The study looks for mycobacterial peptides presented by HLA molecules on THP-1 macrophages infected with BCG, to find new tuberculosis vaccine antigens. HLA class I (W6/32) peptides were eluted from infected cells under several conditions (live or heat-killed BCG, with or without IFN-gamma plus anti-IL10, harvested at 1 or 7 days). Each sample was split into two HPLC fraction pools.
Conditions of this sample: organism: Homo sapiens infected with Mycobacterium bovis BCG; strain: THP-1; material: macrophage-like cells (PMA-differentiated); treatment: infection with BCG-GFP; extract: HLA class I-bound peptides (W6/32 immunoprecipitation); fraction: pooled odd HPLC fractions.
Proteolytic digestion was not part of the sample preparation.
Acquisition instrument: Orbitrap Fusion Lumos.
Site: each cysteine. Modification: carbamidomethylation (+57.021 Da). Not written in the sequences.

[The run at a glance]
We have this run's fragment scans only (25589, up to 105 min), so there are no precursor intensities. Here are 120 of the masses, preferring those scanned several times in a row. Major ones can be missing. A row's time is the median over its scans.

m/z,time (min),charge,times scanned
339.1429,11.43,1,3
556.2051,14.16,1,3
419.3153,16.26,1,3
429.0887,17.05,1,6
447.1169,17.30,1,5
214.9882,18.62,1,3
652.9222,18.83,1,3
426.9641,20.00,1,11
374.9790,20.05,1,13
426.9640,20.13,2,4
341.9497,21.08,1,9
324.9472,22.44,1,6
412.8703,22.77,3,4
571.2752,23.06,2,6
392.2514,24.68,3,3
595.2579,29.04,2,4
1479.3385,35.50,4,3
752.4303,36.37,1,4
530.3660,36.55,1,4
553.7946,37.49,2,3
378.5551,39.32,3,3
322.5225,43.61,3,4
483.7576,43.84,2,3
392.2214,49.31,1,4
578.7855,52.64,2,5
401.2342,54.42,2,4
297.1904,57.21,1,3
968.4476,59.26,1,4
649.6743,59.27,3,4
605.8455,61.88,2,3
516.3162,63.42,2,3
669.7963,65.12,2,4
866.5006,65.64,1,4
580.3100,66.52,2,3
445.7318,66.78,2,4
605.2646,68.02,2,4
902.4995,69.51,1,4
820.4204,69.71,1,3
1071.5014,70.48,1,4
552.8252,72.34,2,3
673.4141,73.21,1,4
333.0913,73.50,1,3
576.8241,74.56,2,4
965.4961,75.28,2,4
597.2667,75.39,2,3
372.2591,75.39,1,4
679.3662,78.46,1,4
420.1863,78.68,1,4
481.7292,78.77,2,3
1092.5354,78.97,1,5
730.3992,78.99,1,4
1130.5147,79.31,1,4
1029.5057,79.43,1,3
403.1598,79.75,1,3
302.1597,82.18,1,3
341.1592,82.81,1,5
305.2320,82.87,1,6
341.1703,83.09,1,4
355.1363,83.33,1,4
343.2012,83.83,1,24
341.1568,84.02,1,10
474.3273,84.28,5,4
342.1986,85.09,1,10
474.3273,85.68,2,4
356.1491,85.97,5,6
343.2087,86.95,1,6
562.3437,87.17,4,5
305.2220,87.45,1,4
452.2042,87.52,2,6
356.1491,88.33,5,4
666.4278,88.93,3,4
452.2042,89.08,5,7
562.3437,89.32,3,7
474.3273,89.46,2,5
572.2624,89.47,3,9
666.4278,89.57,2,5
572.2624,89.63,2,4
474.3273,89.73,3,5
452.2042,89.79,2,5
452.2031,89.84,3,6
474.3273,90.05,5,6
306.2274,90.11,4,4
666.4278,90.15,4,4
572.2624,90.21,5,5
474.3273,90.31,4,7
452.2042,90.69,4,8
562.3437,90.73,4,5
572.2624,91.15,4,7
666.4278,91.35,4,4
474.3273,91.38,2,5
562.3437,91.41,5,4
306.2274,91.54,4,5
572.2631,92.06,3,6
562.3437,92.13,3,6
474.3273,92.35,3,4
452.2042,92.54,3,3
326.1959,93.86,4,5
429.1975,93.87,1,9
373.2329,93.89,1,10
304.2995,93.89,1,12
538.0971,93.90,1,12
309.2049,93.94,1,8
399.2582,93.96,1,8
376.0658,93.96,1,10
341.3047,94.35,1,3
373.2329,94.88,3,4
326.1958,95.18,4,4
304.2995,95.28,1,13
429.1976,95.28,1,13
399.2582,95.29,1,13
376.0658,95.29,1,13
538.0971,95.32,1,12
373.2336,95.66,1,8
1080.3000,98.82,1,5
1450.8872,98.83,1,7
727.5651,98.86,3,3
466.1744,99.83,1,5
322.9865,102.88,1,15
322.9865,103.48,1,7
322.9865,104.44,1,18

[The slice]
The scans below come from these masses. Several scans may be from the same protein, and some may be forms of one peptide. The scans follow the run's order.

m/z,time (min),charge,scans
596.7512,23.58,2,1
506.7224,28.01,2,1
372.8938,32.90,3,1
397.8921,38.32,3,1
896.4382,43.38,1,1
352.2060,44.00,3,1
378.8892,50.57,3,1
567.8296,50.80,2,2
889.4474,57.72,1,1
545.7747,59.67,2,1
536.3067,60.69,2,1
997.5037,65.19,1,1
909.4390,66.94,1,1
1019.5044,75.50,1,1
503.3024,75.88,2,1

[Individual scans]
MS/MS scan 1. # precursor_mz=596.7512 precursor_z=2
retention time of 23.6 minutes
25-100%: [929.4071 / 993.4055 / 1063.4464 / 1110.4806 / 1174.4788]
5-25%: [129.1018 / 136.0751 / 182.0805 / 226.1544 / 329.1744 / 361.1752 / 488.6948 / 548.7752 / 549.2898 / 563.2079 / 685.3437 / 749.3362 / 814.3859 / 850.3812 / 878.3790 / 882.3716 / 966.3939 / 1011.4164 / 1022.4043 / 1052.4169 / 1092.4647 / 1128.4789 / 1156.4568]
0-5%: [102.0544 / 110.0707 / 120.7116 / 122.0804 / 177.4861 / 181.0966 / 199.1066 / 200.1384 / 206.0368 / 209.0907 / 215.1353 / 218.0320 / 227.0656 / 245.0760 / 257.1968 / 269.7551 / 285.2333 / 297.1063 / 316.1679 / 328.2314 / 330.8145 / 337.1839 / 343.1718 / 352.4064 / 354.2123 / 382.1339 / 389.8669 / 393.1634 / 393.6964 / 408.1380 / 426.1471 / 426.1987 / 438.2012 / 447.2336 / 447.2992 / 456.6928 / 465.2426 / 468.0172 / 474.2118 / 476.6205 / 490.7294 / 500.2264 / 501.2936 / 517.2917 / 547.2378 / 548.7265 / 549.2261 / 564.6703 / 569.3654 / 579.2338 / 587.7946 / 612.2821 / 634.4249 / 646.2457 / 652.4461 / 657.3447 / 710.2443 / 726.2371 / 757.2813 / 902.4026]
Matched peaks: a1 at 102.0544, immonium H at 110.0707, immonium Y at 136.0751, y1 at 182.0805, a2 at 199.1066, b2-18 at 209.0907, y2 at 297.1063, b3-18 at 337.1839, int(PKQ) at 354.2123, int(HED) at 382.1339, y3-18 at 408.1380, y3 at 426.1471, b4-18 at 465.2426, y4 at 563.2079, b5-18 at 612.2821, y5-64 at 646.2457, y5 at 710.2443, b6-18 at 749.3362, b7-18 at 878.3790, y7-64 at 902.4026, y7 at 966.3939, b8-18 at 993.4055, b8 at 1011.4164, y8 at 1063.4464
Possible sequences: {"EPKQM[+15.9949]HEDY": "99%"}
Protein: Histone-lysine N-methyltransferase NSD3 (NSD3, Q9BZ95, Homo sapiens)

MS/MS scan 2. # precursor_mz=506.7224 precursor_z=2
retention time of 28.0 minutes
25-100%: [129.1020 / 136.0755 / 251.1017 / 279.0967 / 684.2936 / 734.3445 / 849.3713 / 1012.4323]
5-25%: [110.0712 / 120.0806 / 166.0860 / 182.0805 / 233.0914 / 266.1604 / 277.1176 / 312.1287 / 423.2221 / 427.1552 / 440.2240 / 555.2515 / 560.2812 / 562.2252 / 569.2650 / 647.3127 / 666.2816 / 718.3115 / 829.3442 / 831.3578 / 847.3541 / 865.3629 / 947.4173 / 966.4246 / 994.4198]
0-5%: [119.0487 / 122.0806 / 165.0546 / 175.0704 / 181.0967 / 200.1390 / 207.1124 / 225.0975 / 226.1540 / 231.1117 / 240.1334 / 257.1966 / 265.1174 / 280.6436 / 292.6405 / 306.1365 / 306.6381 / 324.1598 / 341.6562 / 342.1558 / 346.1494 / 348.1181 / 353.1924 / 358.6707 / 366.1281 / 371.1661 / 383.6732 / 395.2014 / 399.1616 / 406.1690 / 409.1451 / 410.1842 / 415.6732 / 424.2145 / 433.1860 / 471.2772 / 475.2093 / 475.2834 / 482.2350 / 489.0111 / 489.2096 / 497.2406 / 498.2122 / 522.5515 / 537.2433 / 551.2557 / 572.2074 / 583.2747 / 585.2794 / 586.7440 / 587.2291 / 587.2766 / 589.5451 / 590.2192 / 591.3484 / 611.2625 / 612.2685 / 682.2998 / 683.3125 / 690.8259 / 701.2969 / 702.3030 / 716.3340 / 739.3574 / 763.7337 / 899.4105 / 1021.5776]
Matched peaks: immonium H at 110.0712, immonium F at 120.0806, immonium Y at 136.0755, y1 at 166.0860, int(SS) at 175.0704, int(SH) at 225.0975, a2 at 251.1017, int(HK) at 266.1604, y2-18 at 277.1176, b2 at 279.0967, y4^2 at 280.6436, int(SSH) at 312.1287, y5^2 at 324.1598, b3-18 at 348.1181, int(SHK) at 353.1924, y6-18^2 at 358.6707, b3 at 366.1281, int(HKE) at 395.2014, y3 at 423.2221, int(DSSH) at 427.1552, int(SSHK) at 440.2240, int(SHKE) at 482.2350, precursor-17^2 at 498.2122, y4 at 560.2812, a5 at 562.2252, b5-18 at 572.2074, b5 at 590.2192, y5 at 647.3127, y6-18 at 716.3340, b6 at 718.3115, y6 at 734.3445, b7-18 at 829.3442, y7-18 at 831.3578, b7 at 847.3541, y7 at 849.3713, precursor at 1012.4323
Possible sequences: {"YDSSHKEF": "99%"}
Protein: NFX1-type zinc finger-containing protein 1 (ZNFX1, Q9P2E3, Homo sapiens)

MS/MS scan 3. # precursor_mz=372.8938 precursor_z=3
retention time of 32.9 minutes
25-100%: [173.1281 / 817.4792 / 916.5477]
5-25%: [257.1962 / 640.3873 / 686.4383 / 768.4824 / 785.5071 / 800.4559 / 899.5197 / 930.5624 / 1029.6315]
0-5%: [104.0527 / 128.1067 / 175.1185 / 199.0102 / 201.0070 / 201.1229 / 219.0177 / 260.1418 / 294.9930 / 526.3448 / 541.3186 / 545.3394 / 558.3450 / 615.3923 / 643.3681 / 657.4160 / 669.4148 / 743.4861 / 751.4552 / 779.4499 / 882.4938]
Matched peaks: immonium M at 104.0527, a2 at 173.1281, b2 at 201.1229, int(MK) at 260.1418, y4-17 at 526.3448, y5-17 at 640.3873, y5 at 657.4160, y6-17 at 768.4824, y6 at 785.5071, y7-17 at 899.5197, y7 at 916.5477, y8 at 1029.6315
Possible sequences: {"SIMKNLRRV": "65%", "SLMKVGLRRG": "35%"}
Protein: L-lactate dehydrogenase A chain (LDHA, P00338, Homo sapiens), if the peptide is right

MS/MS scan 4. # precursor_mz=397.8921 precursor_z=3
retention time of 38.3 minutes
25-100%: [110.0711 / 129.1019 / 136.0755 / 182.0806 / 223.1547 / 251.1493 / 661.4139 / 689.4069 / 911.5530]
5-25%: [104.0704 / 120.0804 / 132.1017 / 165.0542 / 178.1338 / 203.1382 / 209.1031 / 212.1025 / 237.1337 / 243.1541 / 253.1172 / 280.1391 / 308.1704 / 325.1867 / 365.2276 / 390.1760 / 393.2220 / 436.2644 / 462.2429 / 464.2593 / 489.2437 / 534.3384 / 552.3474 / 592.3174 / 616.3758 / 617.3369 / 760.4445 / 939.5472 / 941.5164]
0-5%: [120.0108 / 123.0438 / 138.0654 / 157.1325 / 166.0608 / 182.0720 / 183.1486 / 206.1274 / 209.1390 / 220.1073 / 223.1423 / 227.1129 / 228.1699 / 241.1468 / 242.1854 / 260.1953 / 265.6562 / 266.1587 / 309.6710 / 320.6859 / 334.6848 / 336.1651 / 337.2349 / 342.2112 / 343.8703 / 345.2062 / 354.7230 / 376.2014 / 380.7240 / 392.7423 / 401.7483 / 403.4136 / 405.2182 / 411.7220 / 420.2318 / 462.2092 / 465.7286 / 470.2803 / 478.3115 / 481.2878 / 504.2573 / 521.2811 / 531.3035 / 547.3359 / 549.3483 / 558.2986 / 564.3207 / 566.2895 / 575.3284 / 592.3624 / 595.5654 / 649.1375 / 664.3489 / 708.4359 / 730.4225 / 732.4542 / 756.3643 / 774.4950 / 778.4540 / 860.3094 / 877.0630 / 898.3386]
Matched peaks: immonium H at 110.0711, immonium Y at 136.0755, y1 at 182.0806, int(HA) at 209.1031, int(VH-28) at 209.1390, int(PN) at 212.1025, a2 at 223.1547, int(KV) at 228.1699, int(VH) at 237.1337, int(IK) at 242.1854, b2 at 251.1493, y2 at 253.1172, int(VHA) at 308.1704, int(LPN) at 325.1867, int(KVH) at 365.2276, y3 at 390.1760, b7-18^2 at 392.7423, b7^2 at 401.7483, int(KVHA) at 436.2644, b4 at 462.2429, b8^2 at 470.2803, int(IKVH) at 478.3115, y4 at 489.2437, a5 at 547.3359, int(PNIKV) at 552.3474, b5-17 at 558.2986, b5 at 575.3284, y5 at 617.3369, int(PNIKVH) at 689.4069, y6 at 730.4225, a8 at 911.5530, b8 at 939.5472, y8 at 941.5164
Possible sequences: {"HLPNIKVHAY": "99%"}
Protein: F-box/LRR-repeat protein 20 (FBXL20, Q96IG2, Homo sapiens)

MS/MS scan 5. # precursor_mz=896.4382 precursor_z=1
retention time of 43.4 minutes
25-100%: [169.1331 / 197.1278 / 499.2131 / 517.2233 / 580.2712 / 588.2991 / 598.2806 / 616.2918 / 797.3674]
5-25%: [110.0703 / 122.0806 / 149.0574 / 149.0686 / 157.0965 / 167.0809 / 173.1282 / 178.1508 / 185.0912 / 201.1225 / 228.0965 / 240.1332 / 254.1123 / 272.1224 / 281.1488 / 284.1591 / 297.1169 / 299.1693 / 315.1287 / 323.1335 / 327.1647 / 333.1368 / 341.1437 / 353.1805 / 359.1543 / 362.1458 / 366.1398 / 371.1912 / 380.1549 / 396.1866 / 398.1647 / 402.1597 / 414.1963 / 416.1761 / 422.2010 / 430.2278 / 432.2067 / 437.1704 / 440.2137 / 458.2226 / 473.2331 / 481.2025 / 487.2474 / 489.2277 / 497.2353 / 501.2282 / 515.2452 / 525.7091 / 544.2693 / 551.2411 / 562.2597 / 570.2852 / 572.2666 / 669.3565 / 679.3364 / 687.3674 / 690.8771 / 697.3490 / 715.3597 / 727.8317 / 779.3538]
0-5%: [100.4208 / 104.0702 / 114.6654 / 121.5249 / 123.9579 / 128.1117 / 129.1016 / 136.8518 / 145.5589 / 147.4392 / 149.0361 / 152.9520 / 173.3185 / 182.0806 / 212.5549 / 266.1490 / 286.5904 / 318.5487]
Matched peaks: a2 at 169.1331, y1 at 182.0806, b2 at 197.1278, int(PSS-18) at 254.1123, int(PSS) at 272.1224, y2 at 281.1488, b3 at 284.1591, int(SSGT) at 333.1368, b4-18 at 353.1805, int(PSSS) at 359.1543, b4 at 371.1912, int(PSSSG) at 416.1761, a5 at 430.2278, b5-18 at 440.2137, b5 at 458.2226, a6 at 487.2474, b6-18 at 497.2353, b6 at 515.2452, int(PSSSGT) at 517.2233, a7 at 588.2991, b7-18 at 598.2806, b7 at 616.2918, a8 at 687.3674, b8-18 at 697.3490, b8 at 715.3597, y8-18 at 779.3538, y8 at 797.3674
Possible sequences: {"VPSSSGTVY": "99%"}
Protein: Metal regulatory transcription factor 1 (MTF1, Q14872, Homo sapiens)

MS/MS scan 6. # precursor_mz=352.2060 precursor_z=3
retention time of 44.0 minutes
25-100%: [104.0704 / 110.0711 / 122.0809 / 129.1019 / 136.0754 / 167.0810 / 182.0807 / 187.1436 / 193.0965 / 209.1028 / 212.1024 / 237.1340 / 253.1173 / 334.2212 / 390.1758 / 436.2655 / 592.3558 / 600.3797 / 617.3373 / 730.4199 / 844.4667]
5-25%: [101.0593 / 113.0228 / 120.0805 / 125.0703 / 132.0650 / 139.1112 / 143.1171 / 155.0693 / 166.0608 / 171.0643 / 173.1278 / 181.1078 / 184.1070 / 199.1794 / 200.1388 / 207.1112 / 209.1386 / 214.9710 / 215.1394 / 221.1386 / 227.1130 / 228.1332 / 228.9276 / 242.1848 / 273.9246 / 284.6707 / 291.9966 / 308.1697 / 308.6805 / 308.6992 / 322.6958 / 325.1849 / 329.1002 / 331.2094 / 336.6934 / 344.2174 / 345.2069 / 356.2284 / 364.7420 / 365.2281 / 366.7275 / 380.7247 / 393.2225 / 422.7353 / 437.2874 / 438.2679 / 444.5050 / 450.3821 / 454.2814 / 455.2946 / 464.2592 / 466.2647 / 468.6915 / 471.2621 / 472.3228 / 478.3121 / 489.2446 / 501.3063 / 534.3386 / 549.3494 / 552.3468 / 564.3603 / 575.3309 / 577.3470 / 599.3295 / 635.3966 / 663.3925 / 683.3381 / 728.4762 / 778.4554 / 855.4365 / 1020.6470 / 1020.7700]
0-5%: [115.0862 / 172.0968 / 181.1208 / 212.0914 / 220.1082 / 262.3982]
Against scan 4, the neutral mass is about 137.06 Da lighter. The peaks in common include that scan's y1, y2, y3, y4, y5 and y6. Moved by the same mass: scan 4's b4 to 325.1849 (b3 here), b5 to 438.2679 (b4 here).
Matched peaks: immonium H at 110.0711, immonium Y at 136.0754, y1 at 182.0807, y2 at 253.1173, int(VHA) at 308.1697, b3 at 325.1849, int(NIK) at 356.2284, int(KVH) at 365.2281, y3 at 390.1758, y7^2 at 422.7353, int(KVHA) at 436.2655, b4 at 438.2679, int(NIKV) at 455.2946, y8^2 at 471.2621, int(IKVH) at 478.3121, y4 at 489.2446, int(PNIKV) at 552.3468, y5 at 617.3373, y6 at 730.4199, y7 at 844.4667
Possible sequences: {"LPNIKVHAY": "99%"}
Protein: F-box/LRR-repeat protein 20 (FBXL20, Q96IG2, Homo sapiens)

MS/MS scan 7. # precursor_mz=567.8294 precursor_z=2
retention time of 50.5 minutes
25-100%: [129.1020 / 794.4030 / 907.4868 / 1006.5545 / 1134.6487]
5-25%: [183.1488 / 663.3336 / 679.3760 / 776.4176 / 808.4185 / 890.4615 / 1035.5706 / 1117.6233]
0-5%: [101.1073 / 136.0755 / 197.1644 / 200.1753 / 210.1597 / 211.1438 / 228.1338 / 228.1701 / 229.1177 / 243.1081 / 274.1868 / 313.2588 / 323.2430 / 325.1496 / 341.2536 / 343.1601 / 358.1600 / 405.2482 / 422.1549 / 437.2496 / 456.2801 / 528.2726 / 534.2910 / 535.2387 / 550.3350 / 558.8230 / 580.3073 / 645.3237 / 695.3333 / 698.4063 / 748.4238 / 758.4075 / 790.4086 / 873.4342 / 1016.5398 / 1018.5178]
Matched peaks: a1 at 101.1073, immonium Y at 136.0755, a2 at 200.1753, b2-18 at 210.1597, b2-17 at 211.1438, b2 at 228.1701, int(ID) at 229.1177, y2 at 274.1868, a3 at 313.2588, b3-18 at 323.2430, b3 at 341.2536, int(IDE) at 358.1600, y3 at 437.2496, b4 at 456.2801, y4 at 550.3350, precursor-18^2 at 558.8230, y5 at 679.3760, b6 at 698.4063, y6 at 794.4030, y7-17 at 890.4615, y7 at 907.4868, y8 at 1006.5545, precursor at 1134.6487
Possible sequences: {"KVIDEIYRV": "99%"}
Protein: F-box only protein 28 (FBXO28, Q9NVF7, Homo sapiens)

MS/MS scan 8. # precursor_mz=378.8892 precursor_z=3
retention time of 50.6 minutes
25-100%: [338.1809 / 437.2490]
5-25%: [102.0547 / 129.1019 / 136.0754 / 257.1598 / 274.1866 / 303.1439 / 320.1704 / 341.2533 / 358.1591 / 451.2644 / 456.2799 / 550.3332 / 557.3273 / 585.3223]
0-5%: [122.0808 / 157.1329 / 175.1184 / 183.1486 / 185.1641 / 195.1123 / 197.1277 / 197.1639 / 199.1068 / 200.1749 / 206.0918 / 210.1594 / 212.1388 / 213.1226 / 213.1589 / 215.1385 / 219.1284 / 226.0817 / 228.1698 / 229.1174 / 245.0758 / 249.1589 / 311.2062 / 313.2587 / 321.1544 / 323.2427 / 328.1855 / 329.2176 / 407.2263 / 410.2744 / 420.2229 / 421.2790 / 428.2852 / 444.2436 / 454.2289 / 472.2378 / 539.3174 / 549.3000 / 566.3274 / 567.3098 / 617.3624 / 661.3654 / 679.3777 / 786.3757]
Same neutral mass as scan 7, at another charge and at about the same time. The peaks in common include that scan's b2, b3, b4, y2, y3, y4 and y5.
Matched peaks: immonium E at 102.0547, immonium Y at 136.0754, int(VI-28) at 185.1641, a2 at 200.1749, b2-18 at 210.1594, int(VI) at 213.1589, y3^2 at 219.1284, b2 at 228.1698, int(ID) at 229.1174, int(DE) at 245.0758, y2-17 at 257.1598, y2 at 274.1866, a3 at 313.2587, int(YR) at 320.1704, b3-18 at 323.2427, int(VID) at 328.1855, b3 at 341.2533, int(IDE) at 358.1591, y3-17 at 420.2229, a4 at 428.2852, y3 at 437.2490, b4 at 456.2799, y4 at 550.3332, a5 at 557.3273, b5-18 at 567.3098, b5 at 585.3223, y5-18 at 661.3654, y5 at 679.3777
Possible sequences: {"KVIDEIYRV": "99%"}
Protein: F-box only protein 28 (FBXO28, Q9NVF7, Homo sapiens)

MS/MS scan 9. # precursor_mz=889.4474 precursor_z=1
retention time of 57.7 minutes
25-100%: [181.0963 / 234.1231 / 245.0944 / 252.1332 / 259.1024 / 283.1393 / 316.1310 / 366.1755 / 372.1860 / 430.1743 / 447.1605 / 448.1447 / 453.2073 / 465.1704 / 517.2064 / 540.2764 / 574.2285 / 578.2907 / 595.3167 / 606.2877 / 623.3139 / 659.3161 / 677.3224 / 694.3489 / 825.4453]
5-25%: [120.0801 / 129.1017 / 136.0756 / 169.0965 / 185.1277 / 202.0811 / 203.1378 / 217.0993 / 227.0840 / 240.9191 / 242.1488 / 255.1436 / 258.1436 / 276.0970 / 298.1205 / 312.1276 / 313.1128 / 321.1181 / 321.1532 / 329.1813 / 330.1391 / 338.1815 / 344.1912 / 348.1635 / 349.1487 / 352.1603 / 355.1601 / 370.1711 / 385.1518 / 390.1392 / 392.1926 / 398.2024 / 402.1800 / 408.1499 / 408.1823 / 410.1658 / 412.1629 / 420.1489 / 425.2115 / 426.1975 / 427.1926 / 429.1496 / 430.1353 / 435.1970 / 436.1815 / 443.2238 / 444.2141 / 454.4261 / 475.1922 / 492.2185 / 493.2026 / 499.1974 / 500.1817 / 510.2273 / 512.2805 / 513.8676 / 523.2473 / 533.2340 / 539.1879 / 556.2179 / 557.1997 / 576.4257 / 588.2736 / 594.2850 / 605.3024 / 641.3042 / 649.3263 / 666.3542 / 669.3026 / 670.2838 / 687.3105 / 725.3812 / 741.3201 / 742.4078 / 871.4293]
Matched peaks: b2-64 at 181.0963, y2-18 at 185.1277, y2 at 203.1378, a2 at 217.0993, int(GLA) at 242.1488, b2 at 245.0944, b3-64 at 252.1332, int(SGL) at 258.1436, int(NSG) at 259.1024, int(PAN) at 283.1393, b3 at 316.1310, int(SGLA) at 329.1813, int(ANSG) at 330.1391, b4-64 at 366.1755, int(PANS) at 370.1711, int(NSGL) at 372.1860, a4 at 402.1800, b4-18 at 412.1629, int(PANSG) at 427.1926, b4 at 430.1743, b5-64 at 453.2073, b5-18 at 499.1974, b5-17 at 500.1817, b6-64 at 510.2273, b5 at 517.2064, int(PANSGL) at 540.2764, b6-18 at 556.2179, b6-17 at 557.1997, b6 at 574.2285, b7-64 at 623.3139, a7 at 659.3161, b7-18 at 669.3026, b7-17 at 670.2838, b7 at 687.3105, b8-64 at 694.3489, y8-17 at 725.3812, b8-17 at 741.3201, y8 at 742.4078, precursor-64 at 825.4453, precursor-18 at 871.4293
Possible sequences: {"M[+15.9949]PANSGLAL": "99%"}
Protein: Zinc finger C3H1 domain-containing protein (ZFC3H1, O60293, Homo sapiens)

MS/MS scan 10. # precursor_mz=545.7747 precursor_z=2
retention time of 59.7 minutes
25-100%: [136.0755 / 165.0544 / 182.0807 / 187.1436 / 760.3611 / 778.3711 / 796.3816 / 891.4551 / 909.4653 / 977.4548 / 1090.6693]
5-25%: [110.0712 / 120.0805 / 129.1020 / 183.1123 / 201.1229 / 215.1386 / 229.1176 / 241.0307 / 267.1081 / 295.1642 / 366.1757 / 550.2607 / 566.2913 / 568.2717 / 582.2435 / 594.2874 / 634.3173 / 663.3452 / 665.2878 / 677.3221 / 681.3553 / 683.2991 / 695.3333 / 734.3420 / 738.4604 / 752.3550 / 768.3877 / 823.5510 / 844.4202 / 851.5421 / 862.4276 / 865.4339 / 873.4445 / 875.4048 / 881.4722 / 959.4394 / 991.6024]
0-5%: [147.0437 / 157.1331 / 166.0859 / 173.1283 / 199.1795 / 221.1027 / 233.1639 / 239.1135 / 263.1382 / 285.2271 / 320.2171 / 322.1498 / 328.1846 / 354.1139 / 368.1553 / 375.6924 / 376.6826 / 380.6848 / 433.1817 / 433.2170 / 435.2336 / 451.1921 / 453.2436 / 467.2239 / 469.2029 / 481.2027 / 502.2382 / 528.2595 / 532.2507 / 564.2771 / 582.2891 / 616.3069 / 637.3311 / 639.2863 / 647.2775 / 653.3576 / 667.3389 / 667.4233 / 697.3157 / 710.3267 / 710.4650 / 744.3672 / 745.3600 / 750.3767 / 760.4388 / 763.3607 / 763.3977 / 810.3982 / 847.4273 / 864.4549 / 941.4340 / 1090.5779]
Matched peaks: immonium H at 110.0712, immonium Y at 136.0755, y1 at 182.0807, int(TL-28) at 187.1436, a2 at 201.1229, int(TL) at 215.1386, int(HT-18) at 221.1027, b2 at 229.1176, int(HT) at 239.1135, int(EH) at 267.1081, y2 at 295.1642, b3 at 328.1846, int(VEH) at 366.1757, int(EHT) at 368.1553, int(HTTL) at 453.2436, int(VEHT) at 467.2239, int(EHTT) at 469.2029, int(DVEH) at 481.2027, a5 at 566.2913, b5 at 594.2874, y5-18 at 616.3069, y5 at 634.3173, a6 at 667.3389, b6-18 at 677.3221, b6 at 695.3333, y6 at 763.3607, a7 at 768.3877, b7-18 at 778.3711, b7 at 796.3816, y7-18 at 844.4202, y7 at 862.4276, a8 at 881.4722, b8-18 at 891.4551, b8 at 909.4653, y8-18 at 959.4394, y8 at 977.4548
Possible sequences: {"LDVEHTTLY": "99%"}
Protein: KAT8 regulatory NSL complex subunit 1 (KANSL1, Q7Z3B3, Homo sapiens)

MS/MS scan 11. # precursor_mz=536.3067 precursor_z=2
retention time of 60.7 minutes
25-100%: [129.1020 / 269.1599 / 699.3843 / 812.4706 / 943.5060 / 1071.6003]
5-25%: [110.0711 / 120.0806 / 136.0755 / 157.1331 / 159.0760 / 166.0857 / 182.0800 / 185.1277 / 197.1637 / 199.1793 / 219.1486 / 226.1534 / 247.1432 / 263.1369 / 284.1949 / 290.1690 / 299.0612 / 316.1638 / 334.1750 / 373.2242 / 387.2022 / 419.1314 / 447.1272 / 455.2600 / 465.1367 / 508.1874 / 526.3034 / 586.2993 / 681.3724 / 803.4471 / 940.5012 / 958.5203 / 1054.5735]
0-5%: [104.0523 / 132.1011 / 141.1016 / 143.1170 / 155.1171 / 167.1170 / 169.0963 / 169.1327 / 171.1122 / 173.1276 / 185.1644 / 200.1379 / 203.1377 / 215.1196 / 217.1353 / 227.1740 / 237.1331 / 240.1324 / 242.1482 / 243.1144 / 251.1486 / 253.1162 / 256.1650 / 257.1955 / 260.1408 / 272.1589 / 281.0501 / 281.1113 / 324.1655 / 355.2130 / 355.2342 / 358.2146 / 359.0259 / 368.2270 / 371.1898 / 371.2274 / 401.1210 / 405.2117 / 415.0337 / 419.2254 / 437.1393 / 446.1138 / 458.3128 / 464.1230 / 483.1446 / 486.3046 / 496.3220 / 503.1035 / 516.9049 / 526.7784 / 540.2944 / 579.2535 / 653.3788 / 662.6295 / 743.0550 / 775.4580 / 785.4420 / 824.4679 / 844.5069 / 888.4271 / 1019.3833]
Matched peaks: immonium M at 104.0523, immonium H at 110.0711, y1 at 132.1011, b2-17 at 243.1144, y2-18 at 251.1486, b2 at 260.1408, y2 at 269.1599, int(SVH) at 324.1655, b3-18 at 355.2130, int(MLI) at 358.2146, y3 at 368.2270, b3 at 373.2242, y4 at 455.2600, a4 at 458.3128, b4 at 486.3046, y5 at 586.2993, y6-18 at 681.3724, y6 at 699.3843, a7 at 775.4580, b7-18 at 785.4420, b7 at 803.4471, y7 at 812.4706, b8 at 940.5012, y8 at 943.5060, precursor at 1071.6003
Possible sequences: {"KMLIMSVHL": "99%"}
Protein: ATP-dependent RNA helicase DHX8 (DHX8, Q14562, Homo sapiens)

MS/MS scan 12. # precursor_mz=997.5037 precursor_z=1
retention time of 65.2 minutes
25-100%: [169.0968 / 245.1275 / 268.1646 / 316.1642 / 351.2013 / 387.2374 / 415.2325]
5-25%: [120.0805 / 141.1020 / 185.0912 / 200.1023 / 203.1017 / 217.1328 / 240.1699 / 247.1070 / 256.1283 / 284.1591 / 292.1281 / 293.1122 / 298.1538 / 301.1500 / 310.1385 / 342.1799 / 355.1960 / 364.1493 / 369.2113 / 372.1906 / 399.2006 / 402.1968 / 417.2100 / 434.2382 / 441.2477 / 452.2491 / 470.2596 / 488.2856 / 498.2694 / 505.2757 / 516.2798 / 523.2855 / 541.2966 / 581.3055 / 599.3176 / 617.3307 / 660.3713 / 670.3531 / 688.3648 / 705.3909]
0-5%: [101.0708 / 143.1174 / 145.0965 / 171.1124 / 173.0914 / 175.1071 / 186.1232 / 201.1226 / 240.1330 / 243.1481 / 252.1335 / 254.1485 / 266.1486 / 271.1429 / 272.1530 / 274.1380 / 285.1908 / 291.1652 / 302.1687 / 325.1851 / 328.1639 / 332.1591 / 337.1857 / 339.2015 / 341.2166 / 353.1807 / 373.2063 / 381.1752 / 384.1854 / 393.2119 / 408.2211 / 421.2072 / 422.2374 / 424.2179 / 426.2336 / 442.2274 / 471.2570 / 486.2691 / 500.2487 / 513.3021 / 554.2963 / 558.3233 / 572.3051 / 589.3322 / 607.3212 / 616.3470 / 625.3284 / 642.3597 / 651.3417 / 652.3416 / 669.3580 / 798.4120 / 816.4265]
Matched peaks: immonium Q at 101.0708, immonium F at 120.0805, a2 at 217.1328, b2 at 245.1275, int(TTA-18) at 256.1283, int(PAV) at 268.1646, int(TTA) at 274.1380, int(VTT-18) at 284.1591, y2-18 at 292.1281, int(TAQ) at 301.1500, int(VTT) at 302.1687, y2 at 310.1385, b3 at 316.1642, int(PAVT) at 369.2113, int(AVTT) at 373.2063, y3 at 381.1752, a4 at 387.2374, int(TTAQ) at 402.1968, b4 at 415.2325, int(PAVTT) at 470.2596, a5 at 488.2856, b5-18 at 498.2694, b5 at 516.2798, int(PAVTTA) at 541.2966, a6 at 589.3322, b6-18 at 599.3176, b6 at 617.3307, a7 at 660.3713, b7-18 at 670.3531, b7 at 688.3648, b8-18 at 798.4120, b8 at 816.4265
Possible sequences: {"FPAVTTAQY": "99%"}
Protein: Valine--tRNA ligase (VARS1, P26640, Homo sapiens)

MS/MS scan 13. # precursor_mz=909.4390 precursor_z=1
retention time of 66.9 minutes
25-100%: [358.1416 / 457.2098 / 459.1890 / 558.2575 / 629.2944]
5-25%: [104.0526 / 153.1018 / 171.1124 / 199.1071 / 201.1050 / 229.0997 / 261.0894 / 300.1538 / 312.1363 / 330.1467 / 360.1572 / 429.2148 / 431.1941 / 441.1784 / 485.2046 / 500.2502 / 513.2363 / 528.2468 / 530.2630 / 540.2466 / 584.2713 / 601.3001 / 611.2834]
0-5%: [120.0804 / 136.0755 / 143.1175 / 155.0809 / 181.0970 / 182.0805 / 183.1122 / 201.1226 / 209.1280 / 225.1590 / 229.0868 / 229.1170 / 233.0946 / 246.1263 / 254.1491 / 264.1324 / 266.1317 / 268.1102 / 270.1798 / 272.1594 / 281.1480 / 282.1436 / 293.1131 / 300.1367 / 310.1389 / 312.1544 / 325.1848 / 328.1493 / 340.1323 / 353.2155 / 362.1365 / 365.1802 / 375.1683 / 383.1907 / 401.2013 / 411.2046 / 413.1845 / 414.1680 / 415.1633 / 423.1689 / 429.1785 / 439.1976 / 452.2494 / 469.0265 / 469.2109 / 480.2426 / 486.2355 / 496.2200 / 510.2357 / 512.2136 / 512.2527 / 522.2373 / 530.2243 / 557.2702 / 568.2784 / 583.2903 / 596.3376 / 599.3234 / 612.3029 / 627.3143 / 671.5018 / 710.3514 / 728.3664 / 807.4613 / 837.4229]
Matched peaks: immonium M at 104.0526, immonium Y at 136.0755, a2 at 171.1124, y1 at 182.0805, b2 at 199.1071, int(PM-28) at 201.1050, int(EV-28) at 201.1226, int(PM) at 229.0997, int(EV) at 229.1170, int(ME-28) at 233.0946, int(ME) at 261.0894, int(VAV) at 270.1798, y2 at 281.1480, int(EVA-18) at 282.1436, int(EVA) at 300.1538, b3 at 330.1467, int(PME-18) at 340.1323, int(PME) at 358.1416, int(MEV) at 360.1572, a4 at 431.1941, b4-18 at 441.1784, int(PMEV) at 457.2098, b4 at 459.1890, int(PMEVA) at 528.2468, a5 at 530.2630, b5-18 at 540.2466, b5 at 558.2575, a6 at 601.3001, b6-18 at 611.2834, int(PMEVAV) at 627.3143, b6 at 629.2944, b7-18 at 710.3514, b7 at 728.3664
Possible sequences: {"TPMEVAVY": "98%"}
Protein: TSC22 domain family protein 3 (TSC22D3, Q99576, Homo sapiens)

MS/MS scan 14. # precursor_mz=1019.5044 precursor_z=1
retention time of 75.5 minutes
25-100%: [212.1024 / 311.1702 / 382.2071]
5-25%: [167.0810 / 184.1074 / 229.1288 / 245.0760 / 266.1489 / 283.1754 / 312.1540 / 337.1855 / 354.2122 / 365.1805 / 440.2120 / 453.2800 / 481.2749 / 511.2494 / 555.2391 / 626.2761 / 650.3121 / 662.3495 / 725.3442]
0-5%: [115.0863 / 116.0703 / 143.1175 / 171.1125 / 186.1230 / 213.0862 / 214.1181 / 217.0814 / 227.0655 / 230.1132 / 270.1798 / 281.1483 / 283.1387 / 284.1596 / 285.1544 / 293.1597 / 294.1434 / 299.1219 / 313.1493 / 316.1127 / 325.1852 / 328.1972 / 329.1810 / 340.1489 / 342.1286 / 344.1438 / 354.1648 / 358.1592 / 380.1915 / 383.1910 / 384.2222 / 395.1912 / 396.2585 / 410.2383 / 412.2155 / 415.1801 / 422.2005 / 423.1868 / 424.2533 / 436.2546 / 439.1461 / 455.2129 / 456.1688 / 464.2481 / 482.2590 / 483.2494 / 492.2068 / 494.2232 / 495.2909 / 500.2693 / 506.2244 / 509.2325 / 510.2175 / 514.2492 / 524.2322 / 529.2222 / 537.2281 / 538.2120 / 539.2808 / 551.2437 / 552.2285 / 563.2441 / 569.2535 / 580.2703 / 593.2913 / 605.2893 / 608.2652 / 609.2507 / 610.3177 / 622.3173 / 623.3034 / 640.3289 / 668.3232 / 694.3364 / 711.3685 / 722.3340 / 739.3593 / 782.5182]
Matched peaks: a2 at 217.0814, b2 at 245.0760, y2 at 281.1483, b3 at 358.1592, b4 at 455.2129, b5-18 at 551.2437, b5-17 at 552.2285, b5 at 569.2535, a6 at 640.3289, b6-18 at 650.3121, y6 at 662.3495, b6 at 668.3232, a7 at 711.3685, b7-17 at 722.3340, b7 at 739.3593
Possible sequences: {"EDIPNVAVY": "90%"}
Protein: Sodium/potassium-transporting ATPase subunit beta-3 (ATP1B3, P54709, Homo sapiens)

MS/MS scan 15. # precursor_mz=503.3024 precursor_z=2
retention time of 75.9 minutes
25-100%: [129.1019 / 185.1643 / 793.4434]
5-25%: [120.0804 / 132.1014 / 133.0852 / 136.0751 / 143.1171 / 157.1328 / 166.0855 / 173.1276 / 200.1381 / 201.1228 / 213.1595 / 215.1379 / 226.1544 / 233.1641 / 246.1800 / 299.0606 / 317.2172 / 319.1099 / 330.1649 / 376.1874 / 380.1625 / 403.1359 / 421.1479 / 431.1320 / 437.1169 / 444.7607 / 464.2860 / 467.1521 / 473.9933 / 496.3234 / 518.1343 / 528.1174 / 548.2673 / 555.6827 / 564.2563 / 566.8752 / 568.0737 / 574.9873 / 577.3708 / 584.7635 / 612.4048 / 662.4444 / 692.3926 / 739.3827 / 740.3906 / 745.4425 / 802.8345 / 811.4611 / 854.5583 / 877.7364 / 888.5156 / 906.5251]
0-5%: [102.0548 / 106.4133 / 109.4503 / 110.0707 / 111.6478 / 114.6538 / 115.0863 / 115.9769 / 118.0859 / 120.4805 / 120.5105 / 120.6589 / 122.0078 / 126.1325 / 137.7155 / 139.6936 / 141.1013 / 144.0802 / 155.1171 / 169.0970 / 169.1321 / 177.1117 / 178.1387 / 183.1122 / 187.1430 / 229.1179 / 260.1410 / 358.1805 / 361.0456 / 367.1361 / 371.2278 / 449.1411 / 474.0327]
Matched peaks: y1 at 118.0859, immonium F at 120.0804, a2 at 185.1643, b2 at 213.1595, y2 at 246.1800, y3 at 317.2172, int(LTD) at 330.1649, int(DIF) at 376.1874, b8^2 at 444.7607, y4 at 464.2860, y5 at 577.3708, y6 at 692.3926, y7 at 793.4434, b8 at 888.5156, y8 at 906.5251
Possible sequences: {"VLTDIFAKV": "99%"}
Protein: Mediator of RNA polymerase II transcription subunit 24 (MED24, O75448, Homo sapiens)

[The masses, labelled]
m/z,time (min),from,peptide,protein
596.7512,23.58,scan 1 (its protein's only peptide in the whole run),EPKQM[+15.9949]HEDY,NSD3 (rests on one peptide)
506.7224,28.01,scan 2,YDSSHKEF,ZNFX1
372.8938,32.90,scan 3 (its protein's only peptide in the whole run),SIMKNLRRV (uncertain),"LDHA, if the peptide is right (rests on one peptide)"
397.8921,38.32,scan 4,HLPNIKVHAY,FBXL20
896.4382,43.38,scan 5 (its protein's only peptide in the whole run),VPSSSGTVY,MTF1 (rests on one peptide)
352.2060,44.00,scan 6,LPNIKVHAY,FBXL20
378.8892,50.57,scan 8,KVIDEIYRV,FBXO28
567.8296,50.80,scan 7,KVIDEIYRV,FBXO28
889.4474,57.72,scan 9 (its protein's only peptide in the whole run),M[+15.9949]PANSGLAL,ZFC3H1 (rests on one peptide)
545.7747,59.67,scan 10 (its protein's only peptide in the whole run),LDVEHTTLY,KANSL1 (rests on one peptide)
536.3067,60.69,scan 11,KMLIMSVHL,DHX8
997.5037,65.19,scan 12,FPAVTTAQY,VARS1
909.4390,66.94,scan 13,TPMEVAVY,TSC22D3
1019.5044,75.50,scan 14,EDIPNVAVY,ATP1B3
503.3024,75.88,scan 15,VLTDIFAKV,MED24

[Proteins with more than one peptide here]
- Scans 4 and 6: 2 peptides of F-box/LRR-repeat protein 20 (FBXL20, Q96IG2, Homo sapiens). These scans cover residues 403-412 of its 436 residues.